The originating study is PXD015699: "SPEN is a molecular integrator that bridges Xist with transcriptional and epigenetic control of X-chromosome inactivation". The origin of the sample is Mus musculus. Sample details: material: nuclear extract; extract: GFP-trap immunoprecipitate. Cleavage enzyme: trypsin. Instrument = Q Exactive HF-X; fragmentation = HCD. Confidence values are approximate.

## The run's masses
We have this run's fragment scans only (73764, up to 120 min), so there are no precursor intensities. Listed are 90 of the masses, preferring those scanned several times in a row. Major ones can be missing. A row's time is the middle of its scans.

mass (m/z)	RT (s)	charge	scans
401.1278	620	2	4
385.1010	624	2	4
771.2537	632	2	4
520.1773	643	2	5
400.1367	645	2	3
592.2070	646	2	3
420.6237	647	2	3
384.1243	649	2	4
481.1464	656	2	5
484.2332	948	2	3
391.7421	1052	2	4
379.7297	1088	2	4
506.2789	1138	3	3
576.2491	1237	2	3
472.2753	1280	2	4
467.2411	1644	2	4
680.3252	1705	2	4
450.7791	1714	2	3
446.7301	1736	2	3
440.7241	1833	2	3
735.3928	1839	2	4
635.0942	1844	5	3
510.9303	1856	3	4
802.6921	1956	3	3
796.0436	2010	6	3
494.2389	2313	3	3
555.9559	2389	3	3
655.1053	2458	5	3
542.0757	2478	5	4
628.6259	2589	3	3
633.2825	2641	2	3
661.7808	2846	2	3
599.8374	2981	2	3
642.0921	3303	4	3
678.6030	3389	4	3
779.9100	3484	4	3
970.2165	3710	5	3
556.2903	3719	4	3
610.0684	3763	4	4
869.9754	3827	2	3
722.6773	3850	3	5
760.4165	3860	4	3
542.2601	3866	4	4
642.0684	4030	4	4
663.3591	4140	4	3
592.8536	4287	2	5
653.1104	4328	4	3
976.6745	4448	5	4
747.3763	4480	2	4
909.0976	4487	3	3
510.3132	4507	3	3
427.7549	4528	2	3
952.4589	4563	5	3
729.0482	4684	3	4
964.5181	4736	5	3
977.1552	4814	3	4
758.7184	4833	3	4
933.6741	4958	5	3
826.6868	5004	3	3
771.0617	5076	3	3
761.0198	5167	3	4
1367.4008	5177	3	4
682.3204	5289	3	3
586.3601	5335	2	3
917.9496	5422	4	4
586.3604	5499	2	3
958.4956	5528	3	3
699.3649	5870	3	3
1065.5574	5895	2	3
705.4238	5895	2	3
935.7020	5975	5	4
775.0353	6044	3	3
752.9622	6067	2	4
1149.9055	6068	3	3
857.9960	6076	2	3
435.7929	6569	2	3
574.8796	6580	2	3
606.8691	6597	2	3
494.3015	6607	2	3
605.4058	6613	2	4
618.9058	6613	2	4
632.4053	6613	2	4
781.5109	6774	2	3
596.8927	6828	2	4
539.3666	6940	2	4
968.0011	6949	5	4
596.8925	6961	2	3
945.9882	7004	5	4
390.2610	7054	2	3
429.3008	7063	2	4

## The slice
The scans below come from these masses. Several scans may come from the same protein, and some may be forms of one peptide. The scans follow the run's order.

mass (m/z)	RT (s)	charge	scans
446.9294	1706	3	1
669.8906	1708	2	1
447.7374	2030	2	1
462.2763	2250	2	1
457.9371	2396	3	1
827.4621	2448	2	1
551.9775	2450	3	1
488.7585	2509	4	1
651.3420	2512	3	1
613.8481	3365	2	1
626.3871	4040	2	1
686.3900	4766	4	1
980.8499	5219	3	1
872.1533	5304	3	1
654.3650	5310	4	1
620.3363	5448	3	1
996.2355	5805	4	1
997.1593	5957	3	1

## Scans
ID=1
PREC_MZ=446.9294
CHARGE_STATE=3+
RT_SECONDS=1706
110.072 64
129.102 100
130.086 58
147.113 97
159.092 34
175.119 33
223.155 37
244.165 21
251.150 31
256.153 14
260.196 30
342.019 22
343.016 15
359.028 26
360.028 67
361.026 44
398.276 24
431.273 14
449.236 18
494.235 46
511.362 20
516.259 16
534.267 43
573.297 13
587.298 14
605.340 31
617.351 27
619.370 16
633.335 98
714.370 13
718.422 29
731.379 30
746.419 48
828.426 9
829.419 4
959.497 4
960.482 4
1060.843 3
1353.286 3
Fragment annotation: 129.102 (y1-H2O); 130.086 (y1-NH3); 147.113 (y1); 244.165 (y2); 398.276 (b4); 511.362 (b5); 731.379 (y8); 828.426 (y9)
Interpretation: KAVVLPGGNATSPK
Match probability: 90%
Source protein: Zinc finger protein 687 (Znf687, Q9D2D7)

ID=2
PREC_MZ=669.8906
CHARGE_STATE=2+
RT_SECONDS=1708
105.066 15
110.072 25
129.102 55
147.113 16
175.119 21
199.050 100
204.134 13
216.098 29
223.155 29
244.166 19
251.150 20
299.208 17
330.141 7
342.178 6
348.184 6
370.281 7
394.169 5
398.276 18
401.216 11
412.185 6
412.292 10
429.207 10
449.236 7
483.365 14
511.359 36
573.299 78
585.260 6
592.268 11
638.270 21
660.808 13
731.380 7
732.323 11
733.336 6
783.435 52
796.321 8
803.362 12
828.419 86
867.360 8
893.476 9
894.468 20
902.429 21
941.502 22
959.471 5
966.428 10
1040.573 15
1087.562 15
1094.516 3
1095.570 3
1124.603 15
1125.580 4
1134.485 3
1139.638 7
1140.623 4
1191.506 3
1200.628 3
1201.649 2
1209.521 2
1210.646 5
The same neutral mass as scan 1, in a different charge state and at about the same time. The peaks in common include that scan's b4, b5, y1, y2 and y9.
Fragment annotation: 129.102 (y1-H2O); 147.113 (y1); 244.166 (y2); 299.208 (b3); 370.281 (a4); 398.276 (b4); 483.365 (a5); 511.359 (b5); 828.419 (y9); 941.502 (y10); 1040.573 (y11); 1139.638 (y12)
Interpretation: KAVVLPGGNATSPK
Match probability: 99%
Source protein: Zinc finger protein 687 (Znf687, Q9D2D7)

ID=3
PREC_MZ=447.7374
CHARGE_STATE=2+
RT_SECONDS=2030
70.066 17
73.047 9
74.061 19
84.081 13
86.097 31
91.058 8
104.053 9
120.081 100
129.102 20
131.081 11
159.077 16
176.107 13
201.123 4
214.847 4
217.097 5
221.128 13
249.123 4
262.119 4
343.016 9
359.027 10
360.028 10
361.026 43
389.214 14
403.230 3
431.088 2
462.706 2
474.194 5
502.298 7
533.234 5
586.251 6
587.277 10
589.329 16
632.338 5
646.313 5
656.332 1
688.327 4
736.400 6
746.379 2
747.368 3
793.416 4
Fragment annotation: 74.061 (a1); 84.081 (immonium K-NH3); 86.097 (immonium L/I); 120.081 (immonium F); 129.102 (y1-H2O); 131.081 (a2); 159.077 (b2); 201.123 (SL internal); 389.214 (y4); 502.298 (y5); 589.329 (y6); 736.400 (y7); 793.416 (y8)
Interpretation: TGFSLGGQK
Match probability: 99%
Source protein: Zinc finger protein 687 (Znf687, Q9D2D7)

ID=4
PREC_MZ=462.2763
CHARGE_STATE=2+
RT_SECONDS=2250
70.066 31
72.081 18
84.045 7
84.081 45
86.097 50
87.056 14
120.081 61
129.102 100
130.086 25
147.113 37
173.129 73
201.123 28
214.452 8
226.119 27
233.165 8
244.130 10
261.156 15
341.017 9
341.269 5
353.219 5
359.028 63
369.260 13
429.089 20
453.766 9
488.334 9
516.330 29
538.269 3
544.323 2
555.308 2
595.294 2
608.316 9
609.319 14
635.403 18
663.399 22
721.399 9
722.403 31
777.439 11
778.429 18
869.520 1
Fragment annotation: 72.081 (immonium V); 84.081 (immonium K-NH3); 86.097 (immonium L/I); 87.056 (immonium N); 120.081 (immonium F); 129.102 (y1-H2O); 130.086 (y1-NH3); 147.113 (y1); 244.130 (y2-NH3); 261.156 (y2); 341.269 (a3); 369.260 (b3); 453.766 (prec-NH3^2); 488.334 (a4); 516.330 (b4); 538.269 (y4-NH3); 635.403 (a5); 663.399 (b5); 777.439 (b6)
Interpretation: RLVFFNK
Match probability: 95%
Source protein: Zinc finger protein 687 (Znf687, Q9D2D7)

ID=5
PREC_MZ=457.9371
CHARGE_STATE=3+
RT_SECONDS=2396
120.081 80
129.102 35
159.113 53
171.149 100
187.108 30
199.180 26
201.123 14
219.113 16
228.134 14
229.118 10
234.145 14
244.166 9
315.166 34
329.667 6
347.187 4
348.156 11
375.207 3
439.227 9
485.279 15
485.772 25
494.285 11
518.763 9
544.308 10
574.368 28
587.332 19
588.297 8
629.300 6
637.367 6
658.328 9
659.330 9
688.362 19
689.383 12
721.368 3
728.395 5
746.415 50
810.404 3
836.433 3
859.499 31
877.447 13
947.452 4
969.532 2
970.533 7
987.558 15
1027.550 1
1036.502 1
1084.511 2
Fragment annotation: 129.102 (y1-H2O); 159.113 (VS-CO internal); 171.149 (a2); 187.108 (VS internal); 228.134 (VQ internal); 315.166 (SVQ internal); 485.279 (y9-H2O^2); 485.772 (y9-NH3^2); 494.285 (y9^2); 574.368 (y5); 587.332 (y11^2); 728.395 (y7-H2O); 746.415 (y7); 859.499 (y8); 970.533 (y9-NH3); 987.558 (y9)
Interpretation: VVSVQLGDGTRLK
Match probability: 99%
Source protein: Zinc finger protein 687 (Znf687, Q9D2D7)

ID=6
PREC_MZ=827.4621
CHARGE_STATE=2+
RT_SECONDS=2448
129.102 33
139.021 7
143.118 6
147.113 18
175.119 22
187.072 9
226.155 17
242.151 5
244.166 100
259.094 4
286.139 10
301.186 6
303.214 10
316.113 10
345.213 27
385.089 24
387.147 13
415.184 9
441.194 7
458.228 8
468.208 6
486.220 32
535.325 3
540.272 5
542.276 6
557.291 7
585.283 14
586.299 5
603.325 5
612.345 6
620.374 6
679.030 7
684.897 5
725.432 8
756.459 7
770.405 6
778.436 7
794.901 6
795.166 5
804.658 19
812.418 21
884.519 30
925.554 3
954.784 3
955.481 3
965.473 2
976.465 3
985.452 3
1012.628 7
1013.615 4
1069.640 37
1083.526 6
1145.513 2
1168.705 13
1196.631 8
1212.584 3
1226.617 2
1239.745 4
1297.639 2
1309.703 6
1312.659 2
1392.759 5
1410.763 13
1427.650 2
Fragment annotation: 129.102 (a2); 147.113 (y1); 187.072 (GE internal); 226.155 (y2-H2O); 242.151 (GAL internal); 244.166 (y2); 259.094 (EE internal); 286.139 (b3); 316.113 (GEE internal); 345.213 (y3); 415.184 (b4); 458.228 (a5); 468.208 (b5-H2O); 486.220 (b5); 535.325 (y12^2); 542.276 (b13^2); 557.291 (a6); 585.283 (b6); 620.374 (y14^2); 684.897 (y15^2); 756.459 (y8); 770.405 (b8); 884.519 (y10); 955.481 (b11); 1012.628 (y11); 1069.640 (y12); 1168.705 (y13); 1196.631 (b14); 1239.745 (y14); 1309.703 (b15); 1392.759 (b16-H2O); 1410.763 (b16)
Interpretation: VGEEAVGKGAGGALLTPK
Match probability: 99%
Source protein: Zinc finger protein 687 (Znf687, Q9D2D7)

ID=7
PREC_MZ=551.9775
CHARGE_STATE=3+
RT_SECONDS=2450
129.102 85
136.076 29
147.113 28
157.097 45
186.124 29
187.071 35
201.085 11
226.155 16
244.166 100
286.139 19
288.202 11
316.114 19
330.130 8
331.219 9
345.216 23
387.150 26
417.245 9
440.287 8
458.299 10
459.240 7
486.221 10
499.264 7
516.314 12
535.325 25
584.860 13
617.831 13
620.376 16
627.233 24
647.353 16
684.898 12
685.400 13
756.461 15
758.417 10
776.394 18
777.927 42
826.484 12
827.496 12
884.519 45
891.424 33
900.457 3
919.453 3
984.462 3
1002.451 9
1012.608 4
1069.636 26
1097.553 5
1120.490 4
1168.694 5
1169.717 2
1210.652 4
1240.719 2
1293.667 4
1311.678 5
The same neutral mass as scan 6, in a different charge state and at about the same time. The peaks in common include that scan's y8, y10, y11, y12, y12^2, y13, y14^2 and y15^2.
Fragment annotation: 129.102 (a2); 147.113 (y1); 157.097 (b2); 186.124 (GK internal); 187.071 (GE internal); 201.085 (EA internal); 226.155 (y2-H2O); 244.166 (y2); 286.139 (b3); 316.114 (GEE internal); 330.130 (EEA internal); 345.216 (y3); 387.150 (GEEA internal); 440.287 (y4-H2O); 458.299 (y4); 486.221 (b5); 535.325 (y12^2); 584.860 (y13^2); 620.376 (y14^2); 684.898 (y15^2); 685.400 (y15^2+i); 756.461 (y8); 777.927 (y17^2); 827.496 (y9); 884.519 (y10); 1012.608 (y11); 1069.636 (y12); 1168.694 (y13)
Interpretation: VGEEAVGKGAGGALLTPK
Match probability: 99%
Source protein: Zinc finger protein 687 (Znf687, Q9D2D7)

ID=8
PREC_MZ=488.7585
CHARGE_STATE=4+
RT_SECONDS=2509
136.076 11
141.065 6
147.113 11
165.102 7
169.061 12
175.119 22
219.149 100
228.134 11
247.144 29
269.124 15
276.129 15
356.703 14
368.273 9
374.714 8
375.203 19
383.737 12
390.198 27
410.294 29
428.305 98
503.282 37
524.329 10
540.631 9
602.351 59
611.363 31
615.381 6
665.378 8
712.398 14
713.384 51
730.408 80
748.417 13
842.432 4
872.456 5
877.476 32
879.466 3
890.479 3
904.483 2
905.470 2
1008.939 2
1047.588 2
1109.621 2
Fragment annotation: 169.061 (b2-H2O); 175.119 (y1); 374.714 (y6^2); 524.329 (y4); 611.363 (y5); 730.408 (y6-H2O); 748.417 (y6); 1047.588 (y9)
Interpretation: EGGAEGGPHLSVLHSVLHR
Match probability: 90%
Source protein: Integrator complex subunit 5 (Ints5, Q8CHT3)

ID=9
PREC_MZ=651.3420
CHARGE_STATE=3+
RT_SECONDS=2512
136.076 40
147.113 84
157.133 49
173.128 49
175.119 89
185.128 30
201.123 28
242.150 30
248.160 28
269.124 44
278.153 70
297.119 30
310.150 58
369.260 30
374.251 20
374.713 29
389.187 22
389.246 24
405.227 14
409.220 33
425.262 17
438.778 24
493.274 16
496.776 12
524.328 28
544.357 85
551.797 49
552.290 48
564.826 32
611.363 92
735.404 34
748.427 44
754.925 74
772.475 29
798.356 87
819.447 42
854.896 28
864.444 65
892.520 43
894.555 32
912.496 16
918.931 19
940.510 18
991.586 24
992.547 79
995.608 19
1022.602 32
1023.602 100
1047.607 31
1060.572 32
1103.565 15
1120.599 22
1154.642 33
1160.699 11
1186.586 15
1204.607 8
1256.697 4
Same neutral mass as scan 8, in a different charge state and at about the same time. The peaks in common include that scan's y1, y4, y5, y6, y6^2 and y9.
Fragment annotation: 175.119 (y1); 297.119 (b4-H2O); 374.713 (y6^2); 405.227 (GPHL internal); 425.262 (y3); 524.328 (y4); 611.363 (y5); 748.427 (y6); 754.925 (y14^2); 819.447 (y15^2); 1047.607 (y9); 1160.699 (y10); 1186.586 (b13-H2O); 1204.607 (b13)
Interpretation: EGGAEGGPHLSVLHSVLHR
Match probability: 99%
Source protein: Integrator complex subunit 5 (Ints5, Q8CHT3)

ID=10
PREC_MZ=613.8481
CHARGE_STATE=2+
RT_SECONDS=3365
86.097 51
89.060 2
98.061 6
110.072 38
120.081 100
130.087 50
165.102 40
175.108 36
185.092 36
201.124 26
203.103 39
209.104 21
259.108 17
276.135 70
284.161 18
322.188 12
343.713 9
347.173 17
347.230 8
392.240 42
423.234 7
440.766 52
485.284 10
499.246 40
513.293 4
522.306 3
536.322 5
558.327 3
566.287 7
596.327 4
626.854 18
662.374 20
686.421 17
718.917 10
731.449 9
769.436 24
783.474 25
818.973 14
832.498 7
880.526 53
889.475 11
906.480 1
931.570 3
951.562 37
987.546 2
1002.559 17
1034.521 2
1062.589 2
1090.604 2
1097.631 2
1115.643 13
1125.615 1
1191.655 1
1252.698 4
Fragment annotation: 86.097 (immonium L/I); 120.081 (immonium F); 185.092 (PS internal); 259.108 (b2-NH3); 276.135 (b2); 343.713 (y6^2); 347.173 (b3); 392.240 (y7^2); 440.766 (y8^2); 686.421 (y6); 783.474 (y7); 880.526 (y8); 951.562 (y9); 1062.589 (y10-NH3)
Interpretation: FQAPPPSTLLR
Match probability: 90%
Source protein: Integrator complex subunit 5 (Ints5, Q8CHT3)
Probable co-eluting peptide: TTVTLAHLLAAREDLSK/3 at m/z 613.68, with 203.103 (b2); 347.230 (y3); 889.475 (y8); 1002.559 (y9); 1115.643 (y10); 1252.698 (y11)

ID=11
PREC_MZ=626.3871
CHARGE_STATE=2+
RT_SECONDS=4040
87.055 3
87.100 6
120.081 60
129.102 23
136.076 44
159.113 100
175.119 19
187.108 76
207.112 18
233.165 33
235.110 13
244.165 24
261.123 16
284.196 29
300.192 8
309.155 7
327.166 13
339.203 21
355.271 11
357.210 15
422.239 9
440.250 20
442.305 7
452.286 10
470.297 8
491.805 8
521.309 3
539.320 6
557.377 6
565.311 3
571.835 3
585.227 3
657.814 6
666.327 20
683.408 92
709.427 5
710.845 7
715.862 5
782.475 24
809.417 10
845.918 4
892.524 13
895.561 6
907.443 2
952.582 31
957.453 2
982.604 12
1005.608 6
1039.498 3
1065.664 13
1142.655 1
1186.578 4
Fragment annotation: 129.102 (y1-H2O); 159.113 (a2); 187.108 (b2); 244.165 (y2); 284.196 (LGL internal); 300.192 (b3); 309.155 (PQT-H2O internal); 327.166 (PQT internal); 339.203 (b4-H2O); 357.210 (b4); 440.250 (PQTL internal); 442.305 (a5); 452.286 (b5-H2O); 470.297 (b5); 683.408 (y6); 782.475 (y7); 895.561 (y8); 952.582 (y9); 1065.664 (y10)
Interpretation: SVLGLVPQTLPK
Match probability: 99%
Source protein: Zinc finger protein 687 (Znf687, Q9D2D7)

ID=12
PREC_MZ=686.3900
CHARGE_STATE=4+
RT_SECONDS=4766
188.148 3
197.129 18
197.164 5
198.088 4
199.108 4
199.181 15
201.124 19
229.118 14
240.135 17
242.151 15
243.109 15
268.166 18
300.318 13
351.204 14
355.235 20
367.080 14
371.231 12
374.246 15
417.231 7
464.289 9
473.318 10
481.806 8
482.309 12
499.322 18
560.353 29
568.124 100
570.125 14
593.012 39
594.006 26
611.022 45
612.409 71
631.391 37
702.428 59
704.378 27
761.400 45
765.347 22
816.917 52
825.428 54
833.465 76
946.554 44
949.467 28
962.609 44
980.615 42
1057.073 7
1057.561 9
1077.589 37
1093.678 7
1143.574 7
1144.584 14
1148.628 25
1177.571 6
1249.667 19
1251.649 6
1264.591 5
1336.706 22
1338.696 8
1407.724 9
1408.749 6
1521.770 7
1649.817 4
Fragment annotation: 197.129 (PV internal); 201.124 (TV internal); 242.151 (IQ internal); 243.109 (QN internal); 268.166 (PVA internal); 355.235 (b7^2); 371.231 (GTVL internal); 374.246 (y3); 417.231 (y8^2); 473.318 (y4); 481.806 (b10-H2O^2); 499.322 (b5); 560.353 (y5); 612.409 (b6); 631.391 (y6); 702.428 (y7); 704.378 (y14^2); 761.400 (y15^2); 816.917 (y16-NH3^2); 825.428 (y16^2); 833.465 (y8); 946.554 (y9); 962.609 (b10-H2O); 980.615 (b10); 1057.073 (y21-H2O^2); 1057.561 (y21-NH3^2); 1077.589 (y10); 1093.678 (b11); 1148.628 (y11); 1249.667 (y12); 1336.706 (y13); 1407.724 (y14); 1521.770 (y15); 1649.817 (y16)
Interpretation: LKGTVLPVATIQNASTAMLMAASVARK
Match probability: 99%
Source protein: Zinc finger protein 687 (Znf687, Q9D2D7)

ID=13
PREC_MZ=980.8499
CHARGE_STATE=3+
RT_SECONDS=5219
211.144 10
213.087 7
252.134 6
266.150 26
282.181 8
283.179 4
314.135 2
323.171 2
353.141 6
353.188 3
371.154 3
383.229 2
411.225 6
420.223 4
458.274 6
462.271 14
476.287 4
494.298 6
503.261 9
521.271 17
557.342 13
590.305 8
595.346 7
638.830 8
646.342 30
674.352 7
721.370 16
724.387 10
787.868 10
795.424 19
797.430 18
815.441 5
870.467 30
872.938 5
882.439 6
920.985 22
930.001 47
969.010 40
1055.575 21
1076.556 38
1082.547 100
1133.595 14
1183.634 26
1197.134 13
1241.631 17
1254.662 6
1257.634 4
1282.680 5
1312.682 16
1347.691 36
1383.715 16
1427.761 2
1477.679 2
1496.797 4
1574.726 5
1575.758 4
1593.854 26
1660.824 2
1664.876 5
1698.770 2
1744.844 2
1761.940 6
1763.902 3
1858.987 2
Fragment annotation: 211.144 (PL internal); 213.087 (PD internal); 266.150 (PPA internal); 282.181 (APL internal); 314.135 (PSE internal); 411.225 (PLAE internal); 458.274 (b4); 476.287 (y4-H2O); 494.298 (y4); 557.342 (b5); 590.305 (b11^2); 595.346 (y5); 638.830 (b12^2); 674.352 (b13^2); 724.387 (y6); 795.424 (y7); 797.430 (y15^2); 870.467 (b8); 930.001 (y18^2); 1055.575 (y9); 1082.547 (b10); 1183.634 (y11); 1312.682 (y12); 1347.691 (b13); 1383.715 (y13); 1496.797 (y14); 1593.854 (y15); 1664.876 (y16); 1761.940 (y17); 1858.987 (y18)
Interpretation: TVTRVPSEPDPPAPLAEGAFLAETSFLK
Match probability: 99%
Source protein: Zinc finger protein 687 (Znf687, Q9D2D7)

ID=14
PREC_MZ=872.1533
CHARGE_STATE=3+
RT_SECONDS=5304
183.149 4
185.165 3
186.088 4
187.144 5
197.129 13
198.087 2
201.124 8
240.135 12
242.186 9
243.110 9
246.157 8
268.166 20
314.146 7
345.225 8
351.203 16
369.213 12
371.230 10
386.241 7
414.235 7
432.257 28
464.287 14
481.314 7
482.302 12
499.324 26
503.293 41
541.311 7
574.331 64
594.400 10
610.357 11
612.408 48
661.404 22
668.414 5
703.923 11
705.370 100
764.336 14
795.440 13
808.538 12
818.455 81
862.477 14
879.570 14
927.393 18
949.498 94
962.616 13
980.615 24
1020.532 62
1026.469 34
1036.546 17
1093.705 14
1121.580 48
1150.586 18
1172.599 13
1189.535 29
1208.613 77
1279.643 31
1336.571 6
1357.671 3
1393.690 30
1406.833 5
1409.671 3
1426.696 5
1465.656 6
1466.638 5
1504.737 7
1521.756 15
Relative to scan 12, this peptide measures about 128.09 Da lighter. Shared peaks include that scan's b5, b6 and b10. Shifted by that mass: that scan's y3 to 246.157 (y2 here), y4 to 345.225 (y3 here), y5 to 432.257 (y4 here), y6 to 503.293 (y5 here), y7 to 574.331 (y6 here).
Fragment annotation: 186.088 (NA internal); 197.129 (PV internal); 201.124 (TV internal); 242.186 (b2); 243.110 (QN internal); 246.157 (y2); 268.166 (PVA internal); 314.146 (QNA internal); 345.225 (y3); 369.213 (PVAT internal); 371.230 (GTVL internal); 386.241 (KGTV internal); 414.235 (ATIQ internal); 432.257 (y4); 481.314 (b5-H2O); 482.302 (b5-NH3); 499.324 (b5); 503.293 (y5); 574.331 (y6); 594.400 (b6-H2O); 610.357 (PVATIQ internal); 612.408 (b6); 703.923 (b14^2); 705.370 (y7); 818.455 (y8); 879.570 (b9); 949.498 (y9); 980.615 (b10); 1020.532 (y10); 1093.705 (b11); 1121.580 (y11); 1208.613 (y12); 1279.643 (y13); 1393.690 (y14); 1406.833 (b14); 1504.737 (y15-NH3); 1521.756 (y15)
Interpretation: LKGTVLPVATIQNASTAMLMAASVAR
Match probability: 99%
Source protein: Zinc finger protein 687 (Znf687, Q9D2D7)

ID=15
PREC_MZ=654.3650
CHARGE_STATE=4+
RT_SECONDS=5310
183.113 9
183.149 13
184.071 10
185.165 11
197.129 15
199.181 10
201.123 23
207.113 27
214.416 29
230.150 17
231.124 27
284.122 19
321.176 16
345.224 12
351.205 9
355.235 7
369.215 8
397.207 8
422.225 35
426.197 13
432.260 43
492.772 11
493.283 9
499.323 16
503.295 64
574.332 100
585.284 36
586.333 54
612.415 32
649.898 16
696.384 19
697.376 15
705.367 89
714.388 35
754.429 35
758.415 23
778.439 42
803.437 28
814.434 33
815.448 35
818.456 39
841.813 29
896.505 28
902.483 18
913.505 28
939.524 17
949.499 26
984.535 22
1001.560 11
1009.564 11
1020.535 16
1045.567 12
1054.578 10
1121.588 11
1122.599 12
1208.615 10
Same neutral mass as scan 14, at another charge and at about the same time. Recurring here: that scan's y5, y6, y7, y8, y9, y10, y11 and y12.
Fragment annotation: 345.224 (y3); 355.235 (b7^2); 369.215 (PVAT internal); 432.260 (y4); 499.323 (b5); 503.295 (y5); 574.332 (y6); 612.415 (b6); 705.367 (y7); 818.456 (y8); 949.499 (y9); 1020.535 (y10); 1121.588 (y11); 1122.599 (y11+i); 1208.615 (y12)
Interpretation: LKGTVLPVATIQNASTAMLMAASVAR
Match probability: 99%
Source protein: Zinc finger protein 687 (Znf687, Q9D2D7)

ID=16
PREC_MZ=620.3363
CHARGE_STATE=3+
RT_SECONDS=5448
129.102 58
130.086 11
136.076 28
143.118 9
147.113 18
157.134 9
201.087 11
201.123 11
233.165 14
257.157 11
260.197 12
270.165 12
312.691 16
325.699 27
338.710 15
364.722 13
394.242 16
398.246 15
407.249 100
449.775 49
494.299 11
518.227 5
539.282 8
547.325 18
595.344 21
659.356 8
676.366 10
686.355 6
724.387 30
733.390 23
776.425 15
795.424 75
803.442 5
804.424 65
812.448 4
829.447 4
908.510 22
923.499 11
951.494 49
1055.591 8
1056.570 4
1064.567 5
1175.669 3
Compared with scan 13, this peptide measures about 1081.54 Da lighter. The peaks in common include scan 13's y4, y5, y6 and y7.
Fragment annotation: 129.102 (y1-H2O); 130.086 (y1-NH3); 147.113 (y1); 201.087 (AE internal); 260.197 (y2); 494.299 (y4); 539.282 (PLAEGA internal); 547.325 (b6); 595.344 (y5); 676.366 (b7); 724.387 (y6); 733.390 (b8); 776.425 (a9); 795.424 (y7); 804.424 (b9); 908.510 (y8); 923.499 (a10); 951.494 (b10); 1064.567 (b11)
Interpretation: PPAPLAEGAFLAETSFLK
Match probability: 99%
Source protein: Zinc finger protein 687 (Znf687, Q9D2D7)

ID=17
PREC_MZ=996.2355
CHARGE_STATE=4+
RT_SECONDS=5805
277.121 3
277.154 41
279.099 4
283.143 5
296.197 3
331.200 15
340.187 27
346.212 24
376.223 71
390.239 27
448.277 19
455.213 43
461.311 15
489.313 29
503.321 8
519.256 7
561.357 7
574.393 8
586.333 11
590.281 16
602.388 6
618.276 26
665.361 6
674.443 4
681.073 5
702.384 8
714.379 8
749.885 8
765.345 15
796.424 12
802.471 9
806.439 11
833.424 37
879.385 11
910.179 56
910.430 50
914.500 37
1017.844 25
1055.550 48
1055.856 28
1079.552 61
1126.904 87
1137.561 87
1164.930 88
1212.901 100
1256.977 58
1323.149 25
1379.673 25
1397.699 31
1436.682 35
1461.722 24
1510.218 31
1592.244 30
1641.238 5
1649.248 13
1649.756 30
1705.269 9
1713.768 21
Fragment annotation: 340.187 (PIE internal); 346.212 (b3); 455.213 (PIED internal); 618.276 (PIEDY internal); 749.885 (y11^2); 765.345 (PIEDYF internal); 802.471 (y6); 806.439 (y12^2); 1079.552 (y17^2); 1212.901 (y29^3); 1379.673 (y22^2); 1436.682 (y23^2); 1510.218 (y24^2); 1649.248 (y26^2); 1649.756 (y26^2+i); 1705.269 (y27-NH3^2); 1713.768 (y27^2)
Interpretation: VFVPIEDYFNNEELDSEDSKLRFETYSLLWQR
Match probability: 90%
Source protein: Origin recognition complex subunit 3 (Orc3, Q9JK30)
Probable co-eluting peptide: VLYLLSQLQQSQMTEKQLEESVSEKEQQLLSTLK/4 at m/z 995.53, with 376.223 (b3); 448.277 (y4); 561.357 (y5); 602.388 (b5); 674.443 (y6)

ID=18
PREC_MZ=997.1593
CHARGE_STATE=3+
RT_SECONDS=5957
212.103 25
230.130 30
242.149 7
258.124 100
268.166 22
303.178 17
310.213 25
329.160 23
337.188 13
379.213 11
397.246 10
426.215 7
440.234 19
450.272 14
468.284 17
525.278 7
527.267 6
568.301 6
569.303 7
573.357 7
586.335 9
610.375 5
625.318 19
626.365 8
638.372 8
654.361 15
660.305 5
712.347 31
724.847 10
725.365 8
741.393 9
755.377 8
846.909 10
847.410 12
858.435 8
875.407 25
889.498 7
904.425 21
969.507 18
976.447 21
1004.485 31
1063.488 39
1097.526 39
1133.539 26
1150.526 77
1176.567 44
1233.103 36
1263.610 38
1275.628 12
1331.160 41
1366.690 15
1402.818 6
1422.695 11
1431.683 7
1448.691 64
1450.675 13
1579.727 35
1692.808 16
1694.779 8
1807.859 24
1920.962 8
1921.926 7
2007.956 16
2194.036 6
Fragment annotation: 230.130 (a2); 242.149 (QL internal); 258.124 (b2); 268.166 (APV internal); 303.178 (y2); 310.213 (PVI internal); 329.160 (b3); 397.246 (PVIS internal); 426.215 (b4); 440.234 (y3); 468.284 (PVISA internal); 525.278 (b5); 568.301 (y4); 610.375 (a6); 625.318 (y5); 638.372 (b6); 654.361 (PVISAW internal); 712.347 (y6); 724.847 (y13^2); 846.909 (y15^2); 847.410 (y15^2+i); 875.407 (y7); 904.425 (y16^2); 976.447 (y8); 1004.485 (y18^2); 1063.488 (y9); 1097.526 (y19^2); 1150.526 (y10); 1176.567 (y21^2); 1233.103 (y22^2); 1263.610 (y11); 1331.160 (y24^2); 1366.690 (y25^2); 1431.683 (y13-NH3); 1448.691 (y13); 1579.727 (y14); 1692.808 (y15); 1807.859 (y16); 2007.956 (y18); 2194.036 (y19)
Interpretation: AWAPVISAWSIDLMGQLSSTYSGQHQR
Match probability: 99%
Source protein: Integrator complex subunit 5 (Ints5, Q8CHT3)

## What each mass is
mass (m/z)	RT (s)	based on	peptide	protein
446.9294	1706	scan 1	KAVVLPGGNATSPK	Znf687
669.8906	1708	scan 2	KAVVLPGGNATSPK	Znf687
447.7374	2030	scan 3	TGFSLGGQK	Znf687
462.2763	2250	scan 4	RLVFFNK	Znf687
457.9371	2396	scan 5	VVSVQLGDGTRLK	Znf687
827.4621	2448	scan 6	VGEEAVGKGAGGALLTPK	Znf687
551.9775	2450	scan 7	VGEEAVGKGAGGALLTPK	Znf687
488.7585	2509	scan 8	EGGAEGGPHLSVLHSVLHR	Ints5
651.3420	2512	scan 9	EGGAEGGPHLSVLHSVLHR	Ints5
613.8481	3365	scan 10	FQAPPPSTLLR	Ints5
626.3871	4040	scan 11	SVLGLVPQTLPK	Znf687
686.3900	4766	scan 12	LKGTVLPVATIQNASTAMLMAASVARK	Znf687
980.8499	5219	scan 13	TVTRVPSEPDPPAPLAEGAFLAETSFLK	Znf687
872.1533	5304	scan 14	LKGTVLPVATIQNASTAMLMAASVAR	Znf687
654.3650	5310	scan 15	LKGTVLPVATIQNASTAMLMAASVAR	Znf687
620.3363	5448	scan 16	PPAPLAEGAFLAETSFLK	Znf687
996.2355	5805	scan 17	VFVPIEDYFNNEELDSEDSKLRFETYSLLWQR	Orc3
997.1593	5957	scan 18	AWAPVISAWSIDLMGQLSSTYSGQHQR	Ints5

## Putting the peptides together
- Scans 1, 2, 3, 4, 5, 6, 7, 11, 12, 13, 14, 15 and 16: 10 peptides of Zinc finger protein 687 (Znf687, Q9D2D7). These scans cover residues 345-372, 385-435, 440-451, 456-464, 569-575 and 886-903 of its 1237 residues.
- Scans 8, 9, 10 and 18: 3 peptides of Integrator complex subunit 5 (Ints5, Q8CHT3). These scans cover residues 139-165, 975-993 and 1005-1015 of its 1018 residues.